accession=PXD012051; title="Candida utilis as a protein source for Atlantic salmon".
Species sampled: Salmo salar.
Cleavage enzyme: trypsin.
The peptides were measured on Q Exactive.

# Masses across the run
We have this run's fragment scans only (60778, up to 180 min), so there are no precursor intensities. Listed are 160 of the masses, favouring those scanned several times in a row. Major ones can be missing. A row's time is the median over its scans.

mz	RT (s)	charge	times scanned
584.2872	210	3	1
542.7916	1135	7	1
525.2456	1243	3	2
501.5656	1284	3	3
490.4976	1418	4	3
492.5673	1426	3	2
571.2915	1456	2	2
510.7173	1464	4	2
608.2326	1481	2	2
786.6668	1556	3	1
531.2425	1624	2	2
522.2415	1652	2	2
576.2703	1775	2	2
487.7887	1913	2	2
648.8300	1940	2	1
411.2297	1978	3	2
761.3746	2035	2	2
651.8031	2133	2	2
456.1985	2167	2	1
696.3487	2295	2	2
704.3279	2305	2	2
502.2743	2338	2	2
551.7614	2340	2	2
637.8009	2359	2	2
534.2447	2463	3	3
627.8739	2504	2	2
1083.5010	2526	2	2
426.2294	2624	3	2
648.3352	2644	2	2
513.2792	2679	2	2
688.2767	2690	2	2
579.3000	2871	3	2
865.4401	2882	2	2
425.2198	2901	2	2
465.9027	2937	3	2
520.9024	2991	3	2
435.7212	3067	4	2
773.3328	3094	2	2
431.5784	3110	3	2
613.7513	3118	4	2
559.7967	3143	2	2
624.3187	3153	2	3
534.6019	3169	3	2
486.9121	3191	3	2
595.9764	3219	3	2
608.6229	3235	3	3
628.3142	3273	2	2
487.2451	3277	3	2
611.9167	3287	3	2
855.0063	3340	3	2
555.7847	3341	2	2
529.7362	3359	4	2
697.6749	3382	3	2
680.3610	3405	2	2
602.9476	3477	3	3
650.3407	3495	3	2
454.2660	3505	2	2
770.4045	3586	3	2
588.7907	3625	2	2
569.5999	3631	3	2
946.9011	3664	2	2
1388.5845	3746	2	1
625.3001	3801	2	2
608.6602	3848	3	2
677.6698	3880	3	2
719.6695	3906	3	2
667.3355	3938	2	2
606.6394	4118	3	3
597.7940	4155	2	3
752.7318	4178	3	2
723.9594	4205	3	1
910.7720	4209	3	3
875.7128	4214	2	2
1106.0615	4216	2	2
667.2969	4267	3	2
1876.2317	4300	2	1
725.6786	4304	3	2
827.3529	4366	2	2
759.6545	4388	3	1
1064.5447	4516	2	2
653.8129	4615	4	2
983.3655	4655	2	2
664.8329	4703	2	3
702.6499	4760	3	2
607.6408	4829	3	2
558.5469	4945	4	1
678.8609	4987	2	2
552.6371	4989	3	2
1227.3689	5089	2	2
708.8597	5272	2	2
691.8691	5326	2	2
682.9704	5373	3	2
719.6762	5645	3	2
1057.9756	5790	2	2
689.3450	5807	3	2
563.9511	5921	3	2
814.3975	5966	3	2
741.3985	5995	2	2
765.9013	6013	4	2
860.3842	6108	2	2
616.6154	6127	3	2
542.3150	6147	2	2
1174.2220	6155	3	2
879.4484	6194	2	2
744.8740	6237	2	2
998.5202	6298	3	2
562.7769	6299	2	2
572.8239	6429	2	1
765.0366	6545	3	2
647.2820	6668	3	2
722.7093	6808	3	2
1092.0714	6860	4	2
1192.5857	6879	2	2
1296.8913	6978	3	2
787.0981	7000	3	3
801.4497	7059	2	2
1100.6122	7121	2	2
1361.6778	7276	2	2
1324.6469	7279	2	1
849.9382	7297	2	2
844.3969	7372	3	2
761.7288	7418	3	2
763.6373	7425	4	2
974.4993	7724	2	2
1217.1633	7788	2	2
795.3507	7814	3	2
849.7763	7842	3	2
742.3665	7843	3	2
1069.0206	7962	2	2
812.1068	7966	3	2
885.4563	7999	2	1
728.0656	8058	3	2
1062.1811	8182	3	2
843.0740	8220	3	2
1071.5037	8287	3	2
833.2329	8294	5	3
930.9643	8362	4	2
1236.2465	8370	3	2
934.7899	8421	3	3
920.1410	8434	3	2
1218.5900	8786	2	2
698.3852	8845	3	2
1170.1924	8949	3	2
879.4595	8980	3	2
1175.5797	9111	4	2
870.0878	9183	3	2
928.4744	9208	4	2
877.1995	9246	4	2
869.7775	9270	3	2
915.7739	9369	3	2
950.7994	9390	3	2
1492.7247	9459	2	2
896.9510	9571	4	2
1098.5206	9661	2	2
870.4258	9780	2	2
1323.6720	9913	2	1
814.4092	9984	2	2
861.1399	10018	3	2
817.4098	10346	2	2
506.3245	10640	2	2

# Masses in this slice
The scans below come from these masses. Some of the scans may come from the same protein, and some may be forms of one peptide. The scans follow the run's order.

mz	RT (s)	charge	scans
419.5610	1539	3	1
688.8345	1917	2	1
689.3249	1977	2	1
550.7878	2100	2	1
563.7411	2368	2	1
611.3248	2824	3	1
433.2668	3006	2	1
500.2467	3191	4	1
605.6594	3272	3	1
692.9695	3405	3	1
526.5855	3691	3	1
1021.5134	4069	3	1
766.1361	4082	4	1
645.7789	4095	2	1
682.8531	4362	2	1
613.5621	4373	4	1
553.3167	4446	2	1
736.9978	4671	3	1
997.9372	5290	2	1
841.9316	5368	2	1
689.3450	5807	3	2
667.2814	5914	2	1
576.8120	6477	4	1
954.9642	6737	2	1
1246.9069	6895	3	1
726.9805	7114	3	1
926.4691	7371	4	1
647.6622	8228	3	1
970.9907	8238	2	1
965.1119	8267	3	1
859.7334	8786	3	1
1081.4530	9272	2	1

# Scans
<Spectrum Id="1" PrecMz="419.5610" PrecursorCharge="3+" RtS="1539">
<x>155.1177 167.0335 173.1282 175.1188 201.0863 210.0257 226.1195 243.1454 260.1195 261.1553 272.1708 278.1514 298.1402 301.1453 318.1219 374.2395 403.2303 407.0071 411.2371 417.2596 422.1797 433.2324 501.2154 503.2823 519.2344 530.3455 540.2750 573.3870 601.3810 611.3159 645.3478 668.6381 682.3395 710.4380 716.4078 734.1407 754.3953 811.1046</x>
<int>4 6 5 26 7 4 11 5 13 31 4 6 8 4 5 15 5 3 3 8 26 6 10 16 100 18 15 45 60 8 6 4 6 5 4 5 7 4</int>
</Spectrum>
Assignments:
| m/z | ion |
|---|---|
| 175.1188 | y1 |
| 422.1797 | y3 |
| 519.2344 | y4 |
| 260.1195 | y4++ |
| 417.2596 | b3 |
| 530.3455 | b4 |
| 601.3810 | b5 |
| 318.1219 | y2-NH3 |
| 573.3870 | a5 |
Putative peptide: RLFLAHPSC[Carbamidomethyl]R
Probability: 0.99
Source protein: Complement C3 isoform X1 (LOC106564830, A0A1S3L7F1)

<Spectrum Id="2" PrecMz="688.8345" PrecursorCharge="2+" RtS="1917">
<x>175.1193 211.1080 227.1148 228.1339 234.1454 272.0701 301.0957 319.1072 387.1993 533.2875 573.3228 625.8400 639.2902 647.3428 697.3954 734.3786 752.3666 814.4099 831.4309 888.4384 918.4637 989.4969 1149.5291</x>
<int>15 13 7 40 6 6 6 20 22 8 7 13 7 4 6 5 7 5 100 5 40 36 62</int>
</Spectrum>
Assignments:
| m/z | ion |
|---|---|
| 175.1193 | y1 |
| 647.3428 | y6 |
| 734.3786 | y7 |
| 831.4309 | y8 |
| 918.4637 | y9 |
| 989.4969 | y10 |
| 1149.5291 | y11 |
| 228.1339 | b2 |
| 814.4099 | y8-NH3 |
| 211.1080 | b2-NH3 |
| 301.0957 | internal C[Carbamidomethyl]AS-H2O |
| 319.1072 | internal C[Carbamidomethyl]AS |
Putative peptide: VQC[Carbamidomethyl]ASPSSITNGR
Probability: 0.99
Source protein: complement subcomponent C1r (c1r, A0ABM3DC40)

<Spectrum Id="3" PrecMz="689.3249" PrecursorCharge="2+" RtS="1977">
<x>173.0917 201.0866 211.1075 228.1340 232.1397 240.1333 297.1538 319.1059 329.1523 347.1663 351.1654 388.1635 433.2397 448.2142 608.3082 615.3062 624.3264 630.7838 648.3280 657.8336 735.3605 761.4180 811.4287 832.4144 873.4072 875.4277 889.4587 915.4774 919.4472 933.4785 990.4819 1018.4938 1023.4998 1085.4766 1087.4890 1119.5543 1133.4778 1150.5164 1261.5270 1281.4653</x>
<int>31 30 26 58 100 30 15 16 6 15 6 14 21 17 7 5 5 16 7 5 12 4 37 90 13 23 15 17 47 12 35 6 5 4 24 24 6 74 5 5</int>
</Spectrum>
Compared with scan 2, the neutral mass is about 0.98 Da heavier. Recurring here: that scan's b2. Moved by the same mass: that scan's y6 to 648.3280, y7 to 735.3605, y8 to 832.4144, y9 to 919.4472, y10 to 990.4819.
Assignments:
| m/z | ion |
|---|---|
| 232.1397 | y2 |
| 347.1663 | y3 |
| 448.2142 | y4 |
| 648.3280 | y6 |
| 735.3605 | y7 |
| 832.4144 | y8 |
| 919.4472 | y9 |
| 990.4819 | y10 |
| 1150.5164 | y11 |
| 228.1340 | b2 |
| 388.1635 | b3 |
| 1133.4778 | y11-NH3 |
| 630.7838 | y12-H2O++ |
| 211.1075 | b2-NH3 |
| 319.1059 | internal C[Carbamidomethyl]AS |
Putative peptide: VQC[Carbamidomethyl]ASPSSITN[Deamidated]GR
Probability: 0.99
Source protein: complement subcomponent C1r (c1r, A0ABM3DC40)

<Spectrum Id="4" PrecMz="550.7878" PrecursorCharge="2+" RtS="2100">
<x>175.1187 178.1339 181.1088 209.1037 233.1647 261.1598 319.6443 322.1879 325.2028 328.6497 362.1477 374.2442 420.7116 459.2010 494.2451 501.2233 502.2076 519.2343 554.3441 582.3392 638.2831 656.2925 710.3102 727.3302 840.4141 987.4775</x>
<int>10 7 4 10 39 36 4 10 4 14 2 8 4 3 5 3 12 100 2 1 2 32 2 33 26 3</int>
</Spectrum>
Compared with scan 1, this peptide measures about 156.10 Da lighter. The peaks in common include scan 1's y1 and y4. Shifted by that mass: scan 1's b3 to 261.1598 (b2 here), b4 to 374.2442 (b3 here).
Assignments:
| m/z | ion |
|---|---|
| 175.1187 | y1 |
| 519.2343 | y4 |
| 656.2925 | y5 |
| 328.6497 | y5++ |
| 727.3302 | y6 |
| 840.4141 | y7 |
| 420.7116 | y7++ |
| 987.4775 | y8 |
| 494.2451 | y8++ |
| 261.1598 | b2 |
| 374.2442 | b3 |
| 582.3392 | b5 |
| 501.2233 | y4-H2O |
| 502.2076 | y4-NH3 |
| 638.2831 | y5-H2O |
| 319.6443 | y5-H2O++ |
| 710.3102 | y6-NH3 |
| 233.1647 | a2 |
| 554.3441 | a5 |
| 181.1088 | internal AH-CO |
| 209.1037 | internal AH |
| 322.1879 | internal LAH |
Putative peptide: LFLAHPSC[Carbamidomethyl]R
Probability: 0.99
Source protein: Complement C3 isoform X1 (LOC106564830, A0A1S3L7F1)

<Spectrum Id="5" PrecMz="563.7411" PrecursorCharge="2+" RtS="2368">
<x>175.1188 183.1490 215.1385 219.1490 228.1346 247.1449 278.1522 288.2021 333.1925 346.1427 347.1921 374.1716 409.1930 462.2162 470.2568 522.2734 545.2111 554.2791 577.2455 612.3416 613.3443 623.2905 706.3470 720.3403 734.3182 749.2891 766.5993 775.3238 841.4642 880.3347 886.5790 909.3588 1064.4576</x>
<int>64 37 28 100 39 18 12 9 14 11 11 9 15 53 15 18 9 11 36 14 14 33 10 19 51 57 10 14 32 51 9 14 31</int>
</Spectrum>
Assignments:
| m/z | ion |
|---|---|
| 347.1921 | y3 |
| 462.2162 | y4 |
| 577.2455 | y5 |
| 749.2891 | y7 |
| 880.3347 | y8 |
| 247.1449 | b2 |
| 219.1490 | a2 |
Putative peptide: VFMGDN[Deamidated]DAEK
Probability: 0.99
Source protein: complement subcomponent C1r (c1r, A0ABM3DC40)

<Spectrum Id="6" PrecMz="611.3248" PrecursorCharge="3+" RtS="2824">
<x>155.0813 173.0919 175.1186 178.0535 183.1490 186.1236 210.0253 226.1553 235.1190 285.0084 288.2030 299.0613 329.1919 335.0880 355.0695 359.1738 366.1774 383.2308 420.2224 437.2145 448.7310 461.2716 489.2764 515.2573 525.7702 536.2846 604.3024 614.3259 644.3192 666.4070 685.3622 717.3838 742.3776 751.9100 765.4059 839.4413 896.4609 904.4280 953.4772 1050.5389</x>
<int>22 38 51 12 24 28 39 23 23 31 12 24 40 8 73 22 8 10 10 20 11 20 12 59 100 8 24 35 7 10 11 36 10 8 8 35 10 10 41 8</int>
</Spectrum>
Assignments:
| m/z | ion |
|---|---|
| 175.1186 | y1 |
| 489.2764 | y4 |
| 604.3024 | y5 |
| 717.3838 | y6 |
| 904.4280 | b8 |
| 614.3259 | b11++ |
Putative peptide: M[Oxidation]IIKEGTDPLLDGEKR with an M+1 precursor
Probability: 0.55
Other contenders: another sequence or form - 0.45
Source protein: Complement C3 isoform X1 (LOC106564830, A0A1S3L7F1), if the peptide is right

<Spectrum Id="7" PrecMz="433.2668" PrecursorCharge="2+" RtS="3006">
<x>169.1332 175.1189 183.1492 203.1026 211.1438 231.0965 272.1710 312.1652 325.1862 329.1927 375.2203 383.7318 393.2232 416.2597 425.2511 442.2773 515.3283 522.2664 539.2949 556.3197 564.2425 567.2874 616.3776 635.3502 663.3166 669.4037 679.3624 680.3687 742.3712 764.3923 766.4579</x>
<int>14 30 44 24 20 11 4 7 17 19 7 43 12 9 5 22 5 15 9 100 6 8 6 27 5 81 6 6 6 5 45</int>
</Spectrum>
Assignments:
| m/z | ion |
|---|---|
| 175.1189 | y1 |
| 272.1710 | y2 |
| 329.1927 | y3 |
| 442.2773 | y4 |
| 556.3197 | y5 |
| 669.4037 | y6 |
| 766.4579 | y7 |
| 383.7318 | y7++ |
| 312.1652 | y3-NH3 |
| 425.2511 | y4-NH3 |
| 539.2949 | y5-NH3 |
| 375.2203 | y7-NH3++ |
| 169.1332 | a2 |
| 183.1492 | internal PL-CO |
| 211.1438 | internal PL |
| 325.1862 | internal PLN |
Putative peptide: VPLNLGPR
Probability: 0.99
Source protein: Carboxypeptidase N catalytic chain isoform X1 (cpn1, A0ABM3DG83)

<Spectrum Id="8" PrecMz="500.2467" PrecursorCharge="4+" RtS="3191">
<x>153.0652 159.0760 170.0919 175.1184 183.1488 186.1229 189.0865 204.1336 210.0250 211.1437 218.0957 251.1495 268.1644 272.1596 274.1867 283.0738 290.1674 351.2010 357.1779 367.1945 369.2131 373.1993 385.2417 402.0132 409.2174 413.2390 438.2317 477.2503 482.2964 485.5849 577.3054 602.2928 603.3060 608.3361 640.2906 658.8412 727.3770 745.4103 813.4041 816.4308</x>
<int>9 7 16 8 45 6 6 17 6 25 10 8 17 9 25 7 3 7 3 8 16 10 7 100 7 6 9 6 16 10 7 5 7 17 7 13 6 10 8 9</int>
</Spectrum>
Assignments:
| m/z | ion |
|---|---|
| 204.1336 | y2 |
| 367.1945 | y3 |
| 438.2317 | y4 |
| 608.3361 | y6 |
| 745.4103 | y7 |
| 373.1993 | y7++ |
| 816.4308 | y8 |
| 477.2503 | y9++ |
| 577.3054 | y11++ |
| 658.8412 | y12++ |
| 727.3770 | y13++ |
| 186.1229 | y2-H2O |
| 218.0957 | a2 |
| 409.2174 | internal SLHA |
Putative peptide: NMADLHYSLHAHGIAYGK
Probability: 0.99
Source protein: ferroxidase (f5, A0A1S3NXF1)

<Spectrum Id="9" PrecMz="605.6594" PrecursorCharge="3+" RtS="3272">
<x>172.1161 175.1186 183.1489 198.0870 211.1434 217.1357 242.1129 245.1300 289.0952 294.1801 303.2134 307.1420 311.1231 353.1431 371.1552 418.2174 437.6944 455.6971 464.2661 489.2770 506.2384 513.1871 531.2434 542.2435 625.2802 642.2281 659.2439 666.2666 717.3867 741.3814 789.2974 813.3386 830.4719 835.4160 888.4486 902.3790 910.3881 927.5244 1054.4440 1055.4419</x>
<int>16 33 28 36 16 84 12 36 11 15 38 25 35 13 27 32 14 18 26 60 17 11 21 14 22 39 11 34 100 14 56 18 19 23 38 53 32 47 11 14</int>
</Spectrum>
Assignments:
| m/z | ion |
|---|---|
| 175.1186 | y1 |
| 303.2134 | y2 |
| 489.2770 | y4 |
| 717.3867 | y6 |
| 830.4719 | y7 |
| 927.5244 | y8 |
| 464.2661 | y8++ |
| 245.1300 | b2 |
| 888.4486 | b8 |
| 217.1357 | a2 |
| 183.1489 | internal PL-CO |
| 211.1434 | internal PL |
| 371.1552 | internal GTDP |
Putative peptide: MIIKEGTDPLLDGEKR
Probability: 0.90
Source protein: Complement C3 isoform X1 (LOC106564830, A0A1S3L7F1)
Likely also present: GC[Carbamidomethyl]APGSEVGSPFC[Carbamidomethyl]AQC[Carbamidomethyl]K/3 at m/z 604.59, with b3 289.0952, y2 307.1420, y4 506.2384, b7 659.2439, y5 666.2666, y6 813.3386, y7 910.3881, y9 1054.4440

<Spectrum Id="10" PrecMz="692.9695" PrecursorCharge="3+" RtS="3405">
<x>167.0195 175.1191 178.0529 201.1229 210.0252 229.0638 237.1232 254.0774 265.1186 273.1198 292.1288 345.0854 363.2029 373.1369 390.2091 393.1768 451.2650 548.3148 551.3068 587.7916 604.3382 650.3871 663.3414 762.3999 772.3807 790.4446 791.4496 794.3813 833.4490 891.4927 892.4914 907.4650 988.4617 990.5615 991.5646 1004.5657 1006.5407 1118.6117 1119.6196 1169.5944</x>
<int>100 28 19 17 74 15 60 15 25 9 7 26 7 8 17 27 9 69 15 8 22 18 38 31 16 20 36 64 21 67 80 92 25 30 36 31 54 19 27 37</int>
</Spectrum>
Assignments:
| m/z | ion |
|---|---|
| 175.1191 | y1 |
| 548.3148 | y5 |
| 663.3414 | y6 |
| 794.3813 | y7 |
| 907.4650 | y8 |
| 1006.5407 | y9 |
| 1169.5944 | y10 |
| 345.0854 | b3-H2O |
| 273.1198 | internal SGGA |
| 292.1288 | internal GAY |
Putative peptide: DSC[Carbamidomethyl]TGDSGGAYVLMDGSTKR
Probability: 0.90
Source protein: complement subcomponent C1r (c1r, A0ABM3DC40)
Likely also present: TYQVTSVTITNR/2 at m/z 691.87, with b2 265.1186, y3 390.2091, b3 393.1768, y5 604.3382, y7 790.4446, y8 891.4927, y9 990.5615, y10 1118.6117

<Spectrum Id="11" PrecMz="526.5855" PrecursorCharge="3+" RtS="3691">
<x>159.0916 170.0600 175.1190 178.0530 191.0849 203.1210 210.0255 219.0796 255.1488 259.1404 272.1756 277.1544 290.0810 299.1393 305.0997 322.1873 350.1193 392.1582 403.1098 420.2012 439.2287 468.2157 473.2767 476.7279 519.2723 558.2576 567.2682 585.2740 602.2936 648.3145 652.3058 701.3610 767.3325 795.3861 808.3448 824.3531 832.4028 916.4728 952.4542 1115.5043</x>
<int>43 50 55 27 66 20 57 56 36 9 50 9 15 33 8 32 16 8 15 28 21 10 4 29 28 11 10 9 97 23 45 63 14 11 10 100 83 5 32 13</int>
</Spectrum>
Assignments:
| m/z | ion |
|---|---|
| 175.1190 | y1 |
| 322.1873 | y2 |
| 652.3058 | y5 |
| 767.3325 | y6 |
| 824.3531 | y7 |
| 952.4542 | y8 |
| 476.7279 | y8++ |
| 1115.5043 | y9 |
| 558.2576 | y9++ |
| 468.2157 | y8-NH3++ |
| 272.1756 | a2 |
| 159.0916 | imm. W |
Putative peptide: WIYYKGDSNEFR
Probability: 0.99
Source protein: ferroxidase (f5, A0A1S3NXF1)
Likely also present: SMMVYYTR/2 at m/z 525.74, with b2 219.0796, b3 350.1193, y3 439.2287, y4 602.2936, y5 701.3610, y6 832.4028

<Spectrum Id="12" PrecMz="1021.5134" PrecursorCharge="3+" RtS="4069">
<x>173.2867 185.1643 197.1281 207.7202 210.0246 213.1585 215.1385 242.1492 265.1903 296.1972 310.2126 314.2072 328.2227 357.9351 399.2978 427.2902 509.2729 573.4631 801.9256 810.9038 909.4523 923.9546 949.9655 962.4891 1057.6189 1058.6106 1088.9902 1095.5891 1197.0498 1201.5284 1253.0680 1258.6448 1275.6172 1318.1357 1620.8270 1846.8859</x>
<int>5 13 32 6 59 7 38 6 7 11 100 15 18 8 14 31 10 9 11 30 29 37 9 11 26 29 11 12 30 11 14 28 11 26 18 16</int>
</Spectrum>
Assignments:
| m/z | ion |
|---|---|
| 509.2729 | y4 |
| 1258.6448 | y11 |
| 1620.8270 | y14 |
| 810.9038 | y14++ |
| 1846.8859 | y16 |
| 923.9546 | y16++ |
| 1088.9902 | y19++ |
| 1197.0498 | y21++ |
| 215.1385 | b2 |
| 328.2227 | b3 |
| 427.2902 | b4 |
| 197.1281 | b2-H2O |
| 310.2126 | b3-H2O |
| 399.2978 | a4 |
| 185.1643 | internal LV-CO |
| 213.1585 | internal LV |
| 242.1492 | internal LQ |
| 296.1972 | internal TLV-H2O |
| 314.2072 | internal TLV |
Putative peptide: LTLVLQTDDTNPEPHQHLGFSAHYQAK with an M+2 precursor
Probability: 0.90
Source protein: complement subcomponent C1r (c1r, A0ABM3DC40)

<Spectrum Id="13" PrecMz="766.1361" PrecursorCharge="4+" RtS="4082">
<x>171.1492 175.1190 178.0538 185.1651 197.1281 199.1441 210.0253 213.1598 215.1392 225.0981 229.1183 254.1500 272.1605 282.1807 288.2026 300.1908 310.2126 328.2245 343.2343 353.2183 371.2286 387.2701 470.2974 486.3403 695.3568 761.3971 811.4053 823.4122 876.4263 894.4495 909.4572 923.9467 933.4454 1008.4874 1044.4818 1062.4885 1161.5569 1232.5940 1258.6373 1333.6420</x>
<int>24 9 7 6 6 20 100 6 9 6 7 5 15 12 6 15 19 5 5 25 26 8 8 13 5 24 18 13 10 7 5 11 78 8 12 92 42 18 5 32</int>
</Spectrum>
Assignments:
| m/z | ion |
|---|---|
| 1008.4874 | y9 |
| 1258.6373 | y11 |
| 923.9467 | y16++ |
| 215.1392 | b2 |
| 328.2245 | b3 |
| 933.4454 | y8-H2O |
| 197.1281 | b2-H2O |
| 310.2126 | b3-H2O |
| 761.3971 | precursor-H2O++++ |
Putative peptide: LTLVLQTDDTNPEPHQHLGFSAHYQAK with an M+1 precursor
Probability: 0.55
Other contenders: another sequence or form - 0.45
Source protein: complement subcomponent C1r (c1r, A0ABM3DC40), if the peptide is right

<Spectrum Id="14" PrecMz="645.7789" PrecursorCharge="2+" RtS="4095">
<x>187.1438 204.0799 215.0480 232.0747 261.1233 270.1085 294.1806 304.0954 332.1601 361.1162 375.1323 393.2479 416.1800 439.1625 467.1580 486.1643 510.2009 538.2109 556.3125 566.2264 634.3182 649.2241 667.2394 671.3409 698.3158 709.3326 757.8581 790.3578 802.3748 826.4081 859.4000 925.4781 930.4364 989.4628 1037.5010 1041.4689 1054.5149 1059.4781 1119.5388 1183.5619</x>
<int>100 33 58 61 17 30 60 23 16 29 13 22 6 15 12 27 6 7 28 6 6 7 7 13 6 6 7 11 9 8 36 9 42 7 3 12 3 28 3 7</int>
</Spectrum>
Assignments:
| m/z | ion |
|---|---|
| 294.1806 | y2 |
| 393.2479 | y3 |
| 556.3125 | y4 |
| 671.3409 | y5 |
| 802.3748 | y6 |
| 859.4000 | y7 |
| 930.4364 | y8 |
| 1059.4781 | y9 |
| 232.0747 | b2 |
| 361.1162 | b3 |
| 1041.4689 | y9-H2O |
| 204.0799 | a2 |
| 304.0954 | internal GMD |
| 375.1323 | internal AGMD |
| 467.1580 | internal GMDY |
Putative peptide: AC[Carbamidomethyl]EAGMDYVFK
Probability: 0.99
Source protein: Complement C3 isoform X1 (LOC106564830, A0A1S3L7F1)

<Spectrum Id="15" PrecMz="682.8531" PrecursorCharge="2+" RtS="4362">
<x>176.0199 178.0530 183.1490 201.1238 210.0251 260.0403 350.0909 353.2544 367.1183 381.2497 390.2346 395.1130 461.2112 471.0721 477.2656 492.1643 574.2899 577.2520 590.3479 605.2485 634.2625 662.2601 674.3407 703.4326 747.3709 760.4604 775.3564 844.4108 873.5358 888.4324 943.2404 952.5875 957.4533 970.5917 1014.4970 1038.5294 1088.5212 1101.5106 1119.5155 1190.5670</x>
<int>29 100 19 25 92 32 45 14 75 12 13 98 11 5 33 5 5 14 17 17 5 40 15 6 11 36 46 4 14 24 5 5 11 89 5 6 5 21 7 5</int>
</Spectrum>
Assignments:
| m/z | ion |
|---|---|
| 390.2346 | y4 |
| 477.2656 | y5 |
| 590.3479 | y6 |
| 703.4326 | y7 |
| 760.4604 | y8 |
| 873.5358 | y9 |
| 970.5917 | y10 |
| 395.1130 | b3 |
| 492.1643 | b4 |
| 605.2485 | b5 |
| 662.2601 | b6 |
| 775.3564 | b7 |
| 888.4324 | b8 |
| 1119.5155 | b11 |
| 952.5875 | y10-H2O |
| 957.4533 | b9-H2O |
| 1101.5106 | b11-H2O |
| 367.1183 | a3 |
| 577.2520 | a5 |
| 674.3407 | precursor-NH3++ |
| 201.1238 | internal IS |
| 381.2497 | internal PLGL |
Putative peptide: C[Carbamidomethyl]N[Ammonia-loss]HPLGLISGSVK
Probability: 0.75
Other contenders: another sequence or form - 0.25
Source protein: ferroxidase (f5, A0A1S3NXF1), if the peptide is right

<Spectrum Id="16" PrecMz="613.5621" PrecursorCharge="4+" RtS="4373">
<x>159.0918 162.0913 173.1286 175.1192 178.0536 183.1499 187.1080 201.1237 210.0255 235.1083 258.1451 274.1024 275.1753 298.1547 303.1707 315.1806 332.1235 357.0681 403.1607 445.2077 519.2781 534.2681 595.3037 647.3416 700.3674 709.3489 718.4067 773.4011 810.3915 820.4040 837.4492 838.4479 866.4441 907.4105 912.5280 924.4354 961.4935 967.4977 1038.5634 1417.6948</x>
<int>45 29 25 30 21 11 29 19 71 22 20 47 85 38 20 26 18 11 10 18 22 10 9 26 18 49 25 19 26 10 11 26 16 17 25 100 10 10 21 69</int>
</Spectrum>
Assignments:
| m/z | ion |
|---|---|
| 519.2781 | y4 |
| 718.4067 | y6 |
| 961.4935 | y8 |
| 595.3037 | y10++ |
| 1417.6948 | y12 |
| 709.3489 | y12++ |
| 773.4011 | y13++ |
| 866.4441 | y14++ |
| 187.1080 | b2 |
| 258.1451 | b3 |
| 315.1806 | y5-H2O++ |
| 274.1024 | internal SAD |
| 534.2681 | internal FSIW |
| 159.0918 | imm. W |
Putative peptide: VSADFSIWKPMDINEAKDKEK
Probability: 0.90
Source protein: ferroxidase (f5, A0A1S3NXF1)

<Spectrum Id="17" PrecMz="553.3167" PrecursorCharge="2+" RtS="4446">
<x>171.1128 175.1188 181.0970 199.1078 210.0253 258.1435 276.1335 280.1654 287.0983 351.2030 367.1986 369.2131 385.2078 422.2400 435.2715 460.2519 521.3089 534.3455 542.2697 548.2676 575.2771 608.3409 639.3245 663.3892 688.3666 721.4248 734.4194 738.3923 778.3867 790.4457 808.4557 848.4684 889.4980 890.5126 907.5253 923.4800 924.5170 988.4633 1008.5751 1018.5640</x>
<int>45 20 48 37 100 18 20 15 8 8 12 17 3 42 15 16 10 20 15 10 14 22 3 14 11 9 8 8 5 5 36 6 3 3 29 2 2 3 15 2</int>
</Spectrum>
Assignments:
| m/z | ion |
|---|---|
| 422.2400 | y3 |
| 521.3089 | y4 |
| 608.3409 | y5 |
| 721.4248 | y6 |
| 808.4557 | y7 |
| 907.5253 | y8 |
| 1008.5751 | y9 |
| 199.1078 | b2 |
| 385.2078 | b4 |
| 258.1435 | y2-NH3 |
| 790.4457 | y7-H2O |
| 181.0970 | b2-H2O |
| 280.1654 | b3-H2O |
| 367.1986 | b4-H2O |
| 171.1128 | a2 |
| 276.1335 | internal FQ |
Putative peptide: PTVSLSVFQK
Probability: 0.99
Source protein: complement subcomponent C1r (c1r, A0ABM3DC40)

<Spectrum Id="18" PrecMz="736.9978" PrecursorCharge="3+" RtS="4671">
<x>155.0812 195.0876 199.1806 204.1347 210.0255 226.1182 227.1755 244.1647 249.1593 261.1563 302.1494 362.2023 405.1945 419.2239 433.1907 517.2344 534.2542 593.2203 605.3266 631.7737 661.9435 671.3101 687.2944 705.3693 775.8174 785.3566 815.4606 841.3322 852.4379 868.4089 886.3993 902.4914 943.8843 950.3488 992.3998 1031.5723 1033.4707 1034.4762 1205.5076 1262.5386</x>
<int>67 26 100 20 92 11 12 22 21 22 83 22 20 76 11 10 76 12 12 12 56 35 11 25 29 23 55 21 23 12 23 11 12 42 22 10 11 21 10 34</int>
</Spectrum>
Assignments:
| m/z | ion |
|---|---|
| 204.1347 | y2 |
| 261.1563 | y3 |
| 362.2023 | y4 |
| 419.2239 | y5 |
| 534.2542 | y6 |
| 671.3101 | y7 |
| 785.3566 | y8 |
| 886.3993 | y9 |
| 1033.4707 | y10 |
| 517.2344 | y10++ |
| 1205.5076 | y12 |
| 1262.5386 | y13 |
| 631.7737 | y13++ |
| 775.8174 | y15++ |
| 841.3322 | y16++ |
| 227.1755 | b2 |
| 687.2944 | y14-NH3++ |
| 199.1806 | a2 |
| 155.0812 | internal PG |
| 302.1494 | internal PGF |
| 433.1907 | internal PGFM |
| 593.2203 | internal PGFMC[Carbamidomethyl] |
Putative peptide: IIPGFMC[Carbamidomethyl]QGGDFTNHN[Deamidated]GTGGK
Probability: 0.99
Source protein: Peptidyl-prolyl cis-trans isomerase (ppia1, B5DG94)

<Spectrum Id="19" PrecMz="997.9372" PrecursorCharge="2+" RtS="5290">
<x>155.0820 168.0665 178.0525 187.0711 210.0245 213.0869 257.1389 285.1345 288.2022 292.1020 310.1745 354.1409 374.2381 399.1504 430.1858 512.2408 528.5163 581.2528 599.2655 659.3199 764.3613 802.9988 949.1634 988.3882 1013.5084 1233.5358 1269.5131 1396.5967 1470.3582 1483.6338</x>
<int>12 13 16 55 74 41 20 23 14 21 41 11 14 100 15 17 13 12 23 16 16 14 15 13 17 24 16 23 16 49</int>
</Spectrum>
Assignments:
| m/z | ion |
|---|---|
| 310.1745 | y2 |
| 659.3199 | y4 |
| 1233.5358 | y9 |
| 1396.5967 | y10 |
| 1483.6338 | y11 |
| 213.0869 | b2 |
| 399.1504 | b4 |
| 512.2408 | b5 |
| 599.2655 | b6 |
| 581.2528 | b6-H2O |
| 187.0711 | internal EG |
Putative peptide: [Gln->pyro-Glu]-QTEGLSYDDESKYWYK
Probability: 0.90
Source protein: ferroxidase (f5, A0A1S3NXF1)

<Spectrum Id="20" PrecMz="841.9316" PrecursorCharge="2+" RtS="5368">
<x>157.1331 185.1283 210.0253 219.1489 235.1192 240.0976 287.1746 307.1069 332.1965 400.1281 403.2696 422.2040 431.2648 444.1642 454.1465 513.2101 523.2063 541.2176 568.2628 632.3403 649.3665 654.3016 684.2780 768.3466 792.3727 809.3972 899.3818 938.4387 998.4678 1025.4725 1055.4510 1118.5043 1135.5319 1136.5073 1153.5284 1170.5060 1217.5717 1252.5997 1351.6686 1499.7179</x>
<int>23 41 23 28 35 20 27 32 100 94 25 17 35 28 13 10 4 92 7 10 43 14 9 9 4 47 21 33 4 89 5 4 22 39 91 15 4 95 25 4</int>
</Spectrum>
Assignments:
| m/z | ion |
|---|---|
| 649.3665 | y5 |
| 809.3972 | y6 |
| 938.4387 | y7 |
| 1025.4725 | y8 |
| 1153.5284 | y9 |
| 1252.5997 | y10 |
| 1351.6686 | y11 |
| 185.1283 | b2 |
| 332.1965 | b3 |
| 431.2648 | b4 |
| 632.3403 | y5-NH3 |
| 792.3727 | y6-NH3 |
| 1136.5073 | y9-NH3 |
| 568.2628 | y9-H2O++ |
| 157.1331 | a2 |
| 403.2696 | a4 |
Putative peptide: ALFVVQSEC[Carbamidomethyl]PYITR
Probability: 0.99
Source protein: Carboxypeptidase N catalytic chain isoform X1 (cpn1, A0ABM3DG83)

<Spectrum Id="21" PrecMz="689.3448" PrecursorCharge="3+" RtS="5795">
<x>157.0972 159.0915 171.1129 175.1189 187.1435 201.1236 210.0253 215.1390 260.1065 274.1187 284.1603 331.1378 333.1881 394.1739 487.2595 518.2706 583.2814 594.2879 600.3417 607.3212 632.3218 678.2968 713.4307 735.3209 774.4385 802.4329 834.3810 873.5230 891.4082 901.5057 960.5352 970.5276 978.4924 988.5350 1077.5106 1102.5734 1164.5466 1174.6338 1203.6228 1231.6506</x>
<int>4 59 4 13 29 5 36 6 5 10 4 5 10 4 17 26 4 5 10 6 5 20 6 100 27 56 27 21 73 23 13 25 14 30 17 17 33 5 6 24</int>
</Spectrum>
Assignments:
| m/z | ion |
|---|---|
| 175.1189 | y1 |
| 333.1881 | y3 |
| 518.2706 | y5 |
| 678.2968 | y6 |
| 735.3209 | y7 |
| 834.3810 | y8 |
| 891.4082 | y9 |
| 1077.5106 | y10 |
| 632.3218 | b5 |
| 802.4329 | b7 |
| 901.5057 | b8 |
| 988.5350 | b9 |
| 1174.6338 | b10 |
| 1231.6506 | b11 |
| 331.1378 | y6-NH3++ |
| 970.5276 | b9-H2O |
| 607.3212 | b11-H2O++ |
| 774.4385 | a7 |
| 960.5352 | a9 |
| 157.0972 | internal GV |
| 171.1129 | internal GI |
| 274.1187 | internal SW |
| 159.0915 | imm. W |
Putative peptide: RFWAAGIVSWGVGC[Carbamidomethyl]GQTGR with an M+1 precursor
Probability: 0.99
Source protein: complement subcomponent C1r (c1r, A0ABM3DC40)

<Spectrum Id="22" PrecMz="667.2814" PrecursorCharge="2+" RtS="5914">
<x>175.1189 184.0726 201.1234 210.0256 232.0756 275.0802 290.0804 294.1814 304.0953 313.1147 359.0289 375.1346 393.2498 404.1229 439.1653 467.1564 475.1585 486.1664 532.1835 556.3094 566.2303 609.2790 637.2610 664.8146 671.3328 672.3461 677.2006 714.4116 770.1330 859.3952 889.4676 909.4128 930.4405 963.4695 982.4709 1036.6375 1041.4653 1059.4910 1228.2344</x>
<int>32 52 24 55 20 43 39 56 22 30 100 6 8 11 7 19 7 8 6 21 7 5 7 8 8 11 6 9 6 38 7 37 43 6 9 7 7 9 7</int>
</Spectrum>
Relative to scan 14, the neutral mass is about 43.00 Da heavier. The peaks in common include that scan's y2, y3, y4, y5, y7, y8 and y9. Shifted by that mass: scan 14's b2 to 275.0802, b3 to 404.1229.
Assignments:
| m/z | ion |
|---|---|
| 294.1814 | y2 |
| 393.2498 | y3 |
| 556.3094 | y4 |
| 671.3328 | y5 |
| 859.3952 | y7 |
| 930.4405 | y8 |
| 1059.4910 | y9 |
| 275.0802 | b2 |
| 404.1229 | b3 |
| 475.1585 | b4 |
| 532.1835 | b5 |
| 1041.4653 | y9-H2O |
| 304.0953 | internal GMD |
| 375.1346 | internal AGMD |
| 467.1564 | internal GMDY |
Putative peptide: [Carbamyl]-AC[Carbamidomethyl]EAGMDYVFK
Probability: 0.90
Source protein: Complement C3 isoform X1 (LOC106564830, A0A1S3L7F1)

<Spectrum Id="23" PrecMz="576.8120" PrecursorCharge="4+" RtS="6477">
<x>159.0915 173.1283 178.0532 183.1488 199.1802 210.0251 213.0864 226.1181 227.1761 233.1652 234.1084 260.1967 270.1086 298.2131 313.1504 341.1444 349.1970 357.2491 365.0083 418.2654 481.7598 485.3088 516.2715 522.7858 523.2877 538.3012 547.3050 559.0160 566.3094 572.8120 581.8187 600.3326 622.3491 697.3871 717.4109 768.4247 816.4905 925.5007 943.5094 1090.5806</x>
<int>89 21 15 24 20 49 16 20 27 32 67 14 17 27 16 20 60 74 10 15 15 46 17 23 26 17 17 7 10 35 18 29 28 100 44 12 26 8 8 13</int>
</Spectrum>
Assignments:
| m/z | ion |
|---|---|
| 260.1967 | y2 |
| 357.2491 | y3 |
| 485.3088 | y5 |
| 600.3326 | y6 |
| 697.3871 | y7 |
| 349.1970 | y7++ |
| 768.4247 | y8 |
| 943.5094 | b8 |
| 1090.5806 | b9 |
| 213.0864 | b2-H2O |
| 925.5007 | b8-H2O |
| 226.1181 | internal GAP |
| 270.1086 | internal PDG |
| 341.1444 | internal APDG |
| 159.0915 | imm. W |
Putative peptide: ETKKEDLVFIFWAPDGAPLK
Probability: 0.90
Source protein: a variant or close relative of Cofilin-2 (COF2, B5X8Y0)

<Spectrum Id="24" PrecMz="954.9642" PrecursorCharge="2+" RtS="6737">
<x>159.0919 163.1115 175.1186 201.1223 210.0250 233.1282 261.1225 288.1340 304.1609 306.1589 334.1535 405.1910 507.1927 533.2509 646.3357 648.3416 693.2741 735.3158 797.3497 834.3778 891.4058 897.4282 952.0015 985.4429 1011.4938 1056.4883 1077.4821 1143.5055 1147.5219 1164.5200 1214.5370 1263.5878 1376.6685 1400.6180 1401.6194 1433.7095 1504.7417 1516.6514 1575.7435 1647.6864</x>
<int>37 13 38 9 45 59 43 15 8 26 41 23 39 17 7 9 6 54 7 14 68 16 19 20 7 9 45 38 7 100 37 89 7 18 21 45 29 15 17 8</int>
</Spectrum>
Assignments:
| m/z | ion |
|---|---|
| 175.1186 | y1 |
| 735.3158 | y7 |
| 834.3778 | y8 |
| 891.4058 | y9 |
| 1077.4821 | y10 |
| 1164.5200 | y11 |
| 1263.5878 | y12 |
| 1376.6685 | y13 |
| 1433.7095 | y14 |
| 1504.7417 | y15 |
| 1575.7435 | y16 |
| 334.1535 | b2 |
| 405.1910 | b3 |
| 533.2509 | b5 |
| 646.3357 | b6 |
| 306.1589 | a2 |
| 159.0919 | imm. W |
Putative peptide: FWAAGIVSWGVGC[Carbamidomethyl]GQTGR
Probability: 0.99
Source protein: complement subcomponent C1r (c1r, A0ABM3DC40)

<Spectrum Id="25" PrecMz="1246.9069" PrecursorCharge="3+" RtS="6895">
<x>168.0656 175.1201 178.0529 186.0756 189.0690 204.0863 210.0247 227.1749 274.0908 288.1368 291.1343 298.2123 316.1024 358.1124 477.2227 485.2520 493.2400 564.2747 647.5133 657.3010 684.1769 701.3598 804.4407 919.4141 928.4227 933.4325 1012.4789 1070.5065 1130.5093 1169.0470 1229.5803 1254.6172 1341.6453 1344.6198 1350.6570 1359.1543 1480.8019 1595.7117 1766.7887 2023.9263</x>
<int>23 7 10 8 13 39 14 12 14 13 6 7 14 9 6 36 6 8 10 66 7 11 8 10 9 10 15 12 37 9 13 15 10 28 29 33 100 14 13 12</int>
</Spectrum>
Assignments:
| m/z | ion |
|---|---|
| 175.1201 | y1 |
| 485.2520 | y3 |
| 657.3010 | y5 |
| 928.4227 | y8 |
| 1130.5093 | y10 |
| 1229.5803 | y11 |
| 1344.6198 | y12 |
| 1595.7117 | y14 |
| 1359.1543 | y26++ |
| 189.0690 | b2 |
| 288.1368 | b3 |
| 1350.6570 | y26-NH3++ |
| 1766.7887 | y33-H2O++ |
Putative peptide: GMVYDNNNNPIGNAEISVAGINHDVTTGVDGDYFR
Probability: 0.90
Source protein: Carboxypeptidase N catalytic chain isoform X1 (cpn1, A0ABM3DG83)

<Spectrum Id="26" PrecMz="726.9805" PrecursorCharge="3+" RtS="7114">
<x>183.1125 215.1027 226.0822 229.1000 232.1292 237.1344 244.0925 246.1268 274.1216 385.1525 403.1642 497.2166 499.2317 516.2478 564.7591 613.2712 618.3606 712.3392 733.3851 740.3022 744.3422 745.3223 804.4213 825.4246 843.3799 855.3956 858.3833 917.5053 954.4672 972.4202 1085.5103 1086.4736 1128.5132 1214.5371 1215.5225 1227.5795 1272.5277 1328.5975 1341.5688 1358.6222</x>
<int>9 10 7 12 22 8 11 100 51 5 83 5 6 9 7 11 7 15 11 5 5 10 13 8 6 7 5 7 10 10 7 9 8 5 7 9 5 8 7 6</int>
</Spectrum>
Assignments:
| m/z | ion |
|---|---|
| 232.1292 | y2 |
| 274.1216 | b2 |
| 403.1642 | b3 |
| 516.2478 | b4 |
| 745.3223 | b6 |
| 1128.5132 | b9 |
| 564.7591 | b9++ |
| 1227.5795 | b10 |
| 1358.6222 | b11 |
| 744.3422 | b12++ |
| 215.1027 | y2-NH3 |
| 385.1525 | b3-H2O |
| 246.1268 | a2 |
| 226.0822 | internal EN-H2O |
| 237.1344 | internal VH |
| 244.0925 | internal EN |
| 497.2166 | internal HVME |
| 499.2317 | internal DFVH |
Putative peptide: C[Carbamidomethyl]LEINDFVHVMENEGC[Carbamidomethyl]VN
Probability: 0.99
Source protein: Complement C3 isoform X1 (LOC106564830, A0A1S3L7F1)

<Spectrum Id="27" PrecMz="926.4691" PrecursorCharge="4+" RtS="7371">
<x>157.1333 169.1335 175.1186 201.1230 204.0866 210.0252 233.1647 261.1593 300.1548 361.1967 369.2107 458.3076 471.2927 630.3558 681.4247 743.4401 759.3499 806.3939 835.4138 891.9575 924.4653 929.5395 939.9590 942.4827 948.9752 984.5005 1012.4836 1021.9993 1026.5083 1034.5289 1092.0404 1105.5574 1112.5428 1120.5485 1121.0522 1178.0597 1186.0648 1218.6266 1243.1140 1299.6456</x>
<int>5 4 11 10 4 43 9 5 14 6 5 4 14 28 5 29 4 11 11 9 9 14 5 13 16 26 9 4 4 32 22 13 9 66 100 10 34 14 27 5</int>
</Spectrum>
Assignments:
| m/z | ion |
|---|---|
| 175.1186 | y1 |
| 835.4138 | y14++ |
| 891.9575 | y15++ |
| 948.9752 | y16++ |
| 984.5005 | y17++ |
| 1121.0522 | y20++ |
| 1243.1140 | y22++ |
| 1299.6456 | y23++ |
| 300.1548 | b3 |
| 942.4827 | b9 |
| 1105.5574 | b10 |
| 1218.6266 | b11 |
| 939.9590 | y16-H2O++ |
| 1026.5083 | y18-NH3++ |
| 1112.5428 | y20-NH3++ |
| 1178.0597 | y21-NH3++ |
| 924.4653 | b9-H2O |
| 157.1333 | a2 |
Putative peptide: ALDLKEGQSYLLMGDTANLIQ[Deamidated]SGDRFEYVLGER
Probability: 0.40
Other contenders: ALDLKEGQSYLLMGDTANLIQSGDRFEYVLGER with an M+1 precursor - 0.35; another sequence or form - 0.25
A deamidated peptide is hard to tell from a heavier isotope of the unmodified one.
Source protein: Complement C3 isoform X1 (LOC106564830, A0A1S3L7F1), if the peptide is right

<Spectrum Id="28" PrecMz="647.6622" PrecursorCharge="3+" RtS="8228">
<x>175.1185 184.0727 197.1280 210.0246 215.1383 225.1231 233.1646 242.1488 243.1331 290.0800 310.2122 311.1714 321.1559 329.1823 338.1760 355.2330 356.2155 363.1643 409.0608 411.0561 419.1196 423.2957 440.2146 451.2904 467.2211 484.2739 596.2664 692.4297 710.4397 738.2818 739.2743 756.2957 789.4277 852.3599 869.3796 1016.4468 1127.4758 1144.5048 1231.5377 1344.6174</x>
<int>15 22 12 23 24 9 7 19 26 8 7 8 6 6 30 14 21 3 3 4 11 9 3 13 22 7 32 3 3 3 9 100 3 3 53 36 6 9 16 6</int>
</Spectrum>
Assignments:
| m/z | ion |
|---|---|
| 175.1185 | y1 |
| 467.2211 | y3 |
| 596.2664 | y4 |
| 756.2957 | y5 |
| 869.3796 | y6 |
| 1016.4468 | y7 |
| 1144.5048 | y8 |
| 1231.5377 | y9 |
| 1344.6174 | y10 |
| 243.1331 | b2 |
| 356.2155 | b3 |
| 710.4397 | b6 |
| 321.1559 | y2-NH3 |
| 738.2818 | y5-H2O |
| 739.2743 | y5-NH3 |
| 852.3599 | y6-NH3 |
| 1127.4758 | y8-NH3 |
| 225.1231 | b2-H2O |
| 451.2904 | b4-H2O |
| 692.4297 | b6-H2O |
| 215.1383 | a2 |
| 242.1488 | internal IQ |
| 290.0800 | internal C[Carbamidomethyl]E |
| 311.1714 | internal QLS-H2O |
| 329.1823 | internal QLS |
| 355.2330 | internal LIQ |
| 363.1643 | internal SQF |
| 419.1196 | internal C[Carbamidomethyl]EE |
Putative peptide: ELLIQLSQFLC[Carbamidomethyl]EEYR
Probability: 0.99
Source protein: Carboxypeptidase N catalytic chain isoform X1 (cpn1, A0ABM3DG83)

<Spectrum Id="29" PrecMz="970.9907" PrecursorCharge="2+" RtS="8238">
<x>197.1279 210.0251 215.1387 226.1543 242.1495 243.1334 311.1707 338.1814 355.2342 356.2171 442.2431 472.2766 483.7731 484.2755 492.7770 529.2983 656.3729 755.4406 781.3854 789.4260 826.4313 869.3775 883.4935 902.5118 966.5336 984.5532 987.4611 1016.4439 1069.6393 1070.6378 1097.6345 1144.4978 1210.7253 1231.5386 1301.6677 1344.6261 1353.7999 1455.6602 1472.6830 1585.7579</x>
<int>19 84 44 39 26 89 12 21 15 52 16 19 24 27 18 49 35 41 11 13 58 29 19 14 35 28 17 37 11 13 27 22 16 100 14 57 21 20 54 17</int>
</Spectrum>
Same neutral mass as scan 28, at another charge and at about the same time. The peaks in common include scan 28's b2, b3, y6, y7, y8, y9 and y10.
Assignments:
| m/z | ion |
|---|---|
| 338.1814 | y2 |
| 869.3775 | y6 |
| 1016.4439 | y7 |
| 1144.4978 | y8 |
| 1231.5386 | y9 |
| 1344.6261 | y10 |
| 1472.6830 | y11 |
| 1585.7579 | y12 |
| 243.1334 | b2 |
| 356.2171 | b3 |
| 1455.6602 | y11-NH3 |
| 215.1387 | a2 |
| 242.1495 | internal IQ |
| 355.2342 | internal LIQ |
Putative peptide: ELLIQLSQFLC[Carbamidomethyl]EEYR
Probability: 0.98
Source protein: Carboxypeptidase N catalytic chain isoform X1 (cpn1, A0ABM3DG83)

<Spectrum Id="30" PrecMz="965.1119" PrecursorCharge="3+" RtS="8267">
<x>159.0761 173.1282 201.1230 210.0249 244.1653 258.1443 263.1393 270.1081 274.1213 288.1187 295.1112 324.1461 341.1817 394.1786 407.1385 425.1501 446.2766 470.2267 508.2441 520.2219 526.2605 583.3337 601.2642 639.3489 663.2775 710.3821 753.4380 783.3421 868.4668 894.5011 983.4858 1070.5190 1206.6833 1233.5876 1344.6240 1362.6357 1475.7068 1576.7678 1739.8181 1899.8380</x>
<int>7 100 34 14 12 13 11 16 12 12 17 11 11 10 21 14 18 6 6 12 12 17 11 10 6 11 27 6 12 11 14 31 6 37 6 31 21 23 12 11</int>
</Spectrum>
Assignments:
| m/z | ion |
|---|---|
| 446.2766 | y3 |
| 583.3337 | y4 |
| 753.4380 | y6 |
| 868.4668 | y7 |
| 983.4858 | y8 |
| 1070.5190 | y9 |
| 1233.5876 | y10 |
| 1362.6357 | y11 |
| 1475.7068 | y12 |
| 1576.7678 | y13 |
| 1739.8181 | y14 |
| 1899.8380 | y15 |
| 201.1230 | b2 |
| 258.1443 | b3 |
| 1344.6240 | y11-H2O |
| 341.1817 | b4-H2O |
| 470.2267 | b5-H2O |
| 601.2642 | b6-H2O |
| 173.1282 | a2 |
| 159.0761 | internal GT |
| 263.1393 | internal YV |
| 270.1081 | internal GTE-H2O |
| 274.1213 | internal IC[Carbamidomethyl] |
| 288.1187 | internal GTE |
| 295.1112 | internal MY |
| 324.1461 | internal HW |
| 394.1786 | internal MYV |
| 407.1385 | internal C[Carbamidomethyl]YT-H2O |
| 425.1501 | internal C[Carbamidomethyl]YT |
Putative peptide: SLGTEMYVIC[Carbamidomethyl]YTLEYSDDGLHWIK
Probability: 0.90
Source protein: ferroxidase (f5, A0A1S3NXF1)

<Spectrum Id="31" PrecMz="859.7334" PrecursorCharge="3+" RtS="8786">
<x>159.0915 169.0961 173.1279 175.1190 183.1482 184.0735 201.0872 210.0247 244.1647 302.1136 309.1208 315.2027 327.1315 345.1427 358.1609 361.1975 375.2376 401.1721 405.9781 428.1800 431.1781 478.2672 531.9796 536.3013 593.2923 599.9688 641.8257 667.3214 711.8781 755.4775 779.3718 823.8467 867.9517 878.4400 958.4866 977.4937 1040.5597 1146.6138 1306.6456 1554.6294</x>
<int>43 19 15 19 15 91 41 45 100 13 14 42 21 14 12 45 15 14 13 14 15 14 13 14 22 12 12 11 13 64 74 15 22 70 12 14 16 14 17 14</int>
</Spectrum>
Assignments:
| m/z | ion |
|---|---|
| 244.1647 | y2 |
| 315.2027 | y3 |
| 478.2672 | y4 |
| 593.2923 | y5 |
| 779.3718 | y6 |
| 878.4400 | y7 |
| 977.4937 | y8 |
| 1306.6456 | y11 |
| 345.1427 | b3 |
| 327.1315 | b3-H2O |
| 169.0961 | internal AP |
| 201.0872 | internal AE |
| 302.1136 | internal WD |
| 358.1609 | internal EEV |
| 428.1800 | internal TYY |
| 159.0915 | imm. W |
Putative peptide: ESQEWTYYIAAEEVVWDYAPK
Probability: 0.90
Source protein: ferroxidase (f5, A0A1S3NXF1)

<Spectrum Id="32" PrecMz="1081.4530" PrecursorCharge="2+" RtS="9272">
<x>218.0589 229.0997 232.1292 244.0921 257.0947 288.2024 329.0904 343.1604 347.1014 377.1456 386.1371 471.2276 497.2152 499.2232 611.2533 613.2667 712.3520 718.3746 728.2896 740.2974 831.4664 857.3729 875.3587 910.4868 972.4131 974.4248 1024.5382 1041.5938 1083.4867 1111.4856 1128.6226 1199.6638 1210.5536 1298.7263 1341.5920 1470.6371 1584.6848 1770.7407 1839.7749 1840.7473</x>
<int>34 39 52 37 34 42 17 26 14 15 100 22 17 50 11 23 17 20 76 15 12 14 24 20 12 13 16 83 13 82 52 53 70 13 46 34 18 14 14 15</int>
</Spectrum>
Against scan 26, the neutral mass is about 17.03 Da lighter. Shared peaks include scan 26's y2. Moved by the same mass: that scan's b2 to 257.0947, b3 to 386.1371, b4 to 499.2232, b6 to 728.2896, b9 to 1111.4856.
Assignments:
| m/z | ion |
|---|---|
| 232.1292 | y2 |
| 257.0947 | b2 |
| 386.1371 | b3 |
| 499.2232 | b4 |
| 613.2667 | b5 |
| 728.2896 | b6 |
| 875.3587 | b7 |
| 974.4248 | b8 |
| 1111.4856 | b9 |
| 1210.5536 | b10 |
| 1341.5920 | b11 |
| 1470.6371 | b12 |
| 1584.6848 | b13 |
| 857.3729 | b14++ |
| 1770.7407 | b15 |
| 229.0997 | a2 |
| 471.2276 | a4 |
| 1083.4867 | a9 |
| 218.0589 | internal GC[Carbamidomethyl] |
| 244.0921 | internal EN |
| 329.0904 | internal EGC[Carbamidomethyl]-H2O |
| 343.1604 | internal IND |
| 347.1014 | internal EGC[Carbamidomethyl] |
| 377.1456 | internal NDF |
| 497.2152 | internal HVME |
Putative peptide: C[Pyro-carbamidomethyl]LEINDFVHVMENEGC[Carbamidomethyl]VN
Probability: 0.75
Other contenders: another sequence or form - 0.25
Source protein: Complement C3 isoform X1 (LOC106564830, A0A1S3L7F1), if the peptide is right

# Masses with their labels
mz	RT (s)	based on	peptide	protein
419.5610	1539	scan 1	RLFLAHPSC[Carbamidomethyl]R	Complement C3 isoform X1 (A0A1S3L7F1)
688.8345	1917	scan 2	VQC[Carbamidomethyl]ASPSSITNGR	c1r
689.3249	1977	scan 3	VQC[Carbamidomethyl]ASPSSITN[Deamidated]GR	c1r
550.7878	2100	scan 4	LFLAHPSC[Carbamidomethyl]R	Complement C3 isoform X1 (A0A1S3L7F1)
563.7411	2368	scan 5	VFMGDN[Deamidated]DAEK	c1r
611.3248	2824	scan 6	M[Oxidation]IIKEGTDPLLDGEKR with an M+1 precursor (uncertain)	Complement C3 isoform X1 (A0A1S3L7F1), if the peptide is right
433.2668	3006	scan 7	VPLNLGPR	cpn1
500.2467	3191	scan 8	NMADLHYSLHAHGIAYGK	ferroxidase (A0A1S3NXF1)
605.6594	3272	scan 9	MIIKEGTDPLLDGEKR	Complement C3 isoform X1 (A0A1S3L7F1)
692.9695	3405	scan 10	DSC[Carbamidomethyl]TGDSGGAYVLMDGSTKR	c1r
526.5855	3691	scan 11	WIYYKGDSNEFR	ferroxidase (A0A1S3NXF1)
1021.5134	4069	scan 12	LTLVLQTDDTNPEPHQHLGFSAHYQAK with an M+2 precursor	c1r
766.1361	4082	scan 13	LTLVLQTDDTNPEPHQHLGFSAHYQAK with an M+1 precursor (uncertain)	c1r, if the peptide is right
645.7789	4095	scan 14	AC[Carbamidomethyl]EAGMDYVFK	Complement C3 isoform X1 (A0A1S3L7F1)
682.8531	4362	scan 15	C[Carbamidomethyl]N[Ammonia-loss]HPLGLISGSVK (uncertain)	ferroxidase (A0A1S3NXF1), if the peptide is right
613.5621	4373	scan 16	VSADFSIWKPMDINEAKDKEK	ferroxidase (A0A1S3NXF1)
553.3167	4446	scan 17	PTVSLSVFQK	c1r
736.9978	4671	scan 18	IIPGFMC[Carbamidomethyl]QGGDFTNHN[Deamidated]GTGGK	ppia1
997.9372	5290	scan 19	[Gln->pyro-Glu]-QTEGLSYDDESKYWYK	ferroxidase (A0A1S3NXF1)
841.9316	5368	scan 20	ALFVVQSEC[Carbamidomethyl]PYITR	cpn1
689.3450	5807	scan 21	RFWAAGIVSWGVGC[Carbamidomethyl]GQTGR with an M+1 precursor	c1r
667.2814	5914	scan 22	[Carbamyl]-AC[Carbamidomethyl]EAGMDYVFK	Complement C3 isoform X1 (A0A1S3L7F1)
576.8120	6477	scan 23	ETKKEDLVFIFWAPDGAPLK	a variant or close relative of COF2
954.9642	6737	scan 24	FWAAGIVSWGVGC[Carbamidomethyl]GQTGR	c1r
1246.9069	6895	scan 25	GMVYDNNNNPIGNAEISVAGINHDVTTGVDGDYFR	cpn1
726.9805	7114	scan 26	C[Carbamidomethyl]LEINDFVHVMENEGC[Carbamidomethyl]VN	Complement C3 isoform X1 (A0A1S3L7F1)
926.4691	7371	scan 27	ALDLKEGQSYLLMGDTANLIQ[Deamidated]SGDRFEYVLGER (only a guess)	Complement C3 isoform X1 (A0A1S3L7F1), if the peptide is right
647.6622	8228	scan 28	ELLIQLSQFLC[Carbamidomethyl]EEYR	cpn1
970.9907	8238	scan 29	ELLIQLSQFLC[Carbamidomethyl]EEYR	cpn1
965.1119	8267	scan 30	SLGTEMYVIC[Carbamidomethyl]YTLEYSDDGLHWIK	ferroxidase (A0A1S3NXF1)
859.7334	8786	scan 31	ESQEWTYYIAAEEVVWDYAPK	ferroxidase (A0A1S3NXF1)
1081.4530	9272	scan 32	C[Pyro-carbamidomethyl]LEINDFVHVMENEGC[Carbamidomethyl]VN (uncertain)	Complement C3 isoform X1 (A0A1S3L7F1), if the peptide is right

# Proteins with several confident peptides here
- Scans 1, 4, 9, 14, 22 and 26: 5 peptides of Complement C3 isoform X1 (LOC106564830, A0A1S3L7F1). These scans cover residues 1524-1534, 1555-1579 and 1635-1652 of its 1652 residues. Scans 6, 27 and 32 may belong here too.
- Scans 2, 3, 5, 10, 12, 17, 21 and 24: 7 peptides of complement subcomponent C1r (c1r, A0ABM3DC40). These scans cover residues 115-141, 308-320, 447-456, 512-521 and 648-685 of its 707 residues. Scan 13 may belong here too.
- Scans 7, 20, 25, 28 and 29: 4 peptides of Carboxypeptidase N catalytic chain isoform X1 (cpn1, A0ABM3DG83). These scans cover residues 38-51, 98-112, 366-400 and 461-468 of its 468 residues.
- Scans 8, 11, 16, 19, 30 and 31: 6 peptides of ferroxidase (f5, A0A1S3NXF1). These scans cover residues 141-158, 392-412, 748-768, 1503-1518, 1824-1835 and 1963-1986 of its 2044 residues. Scan 15 may belong here too.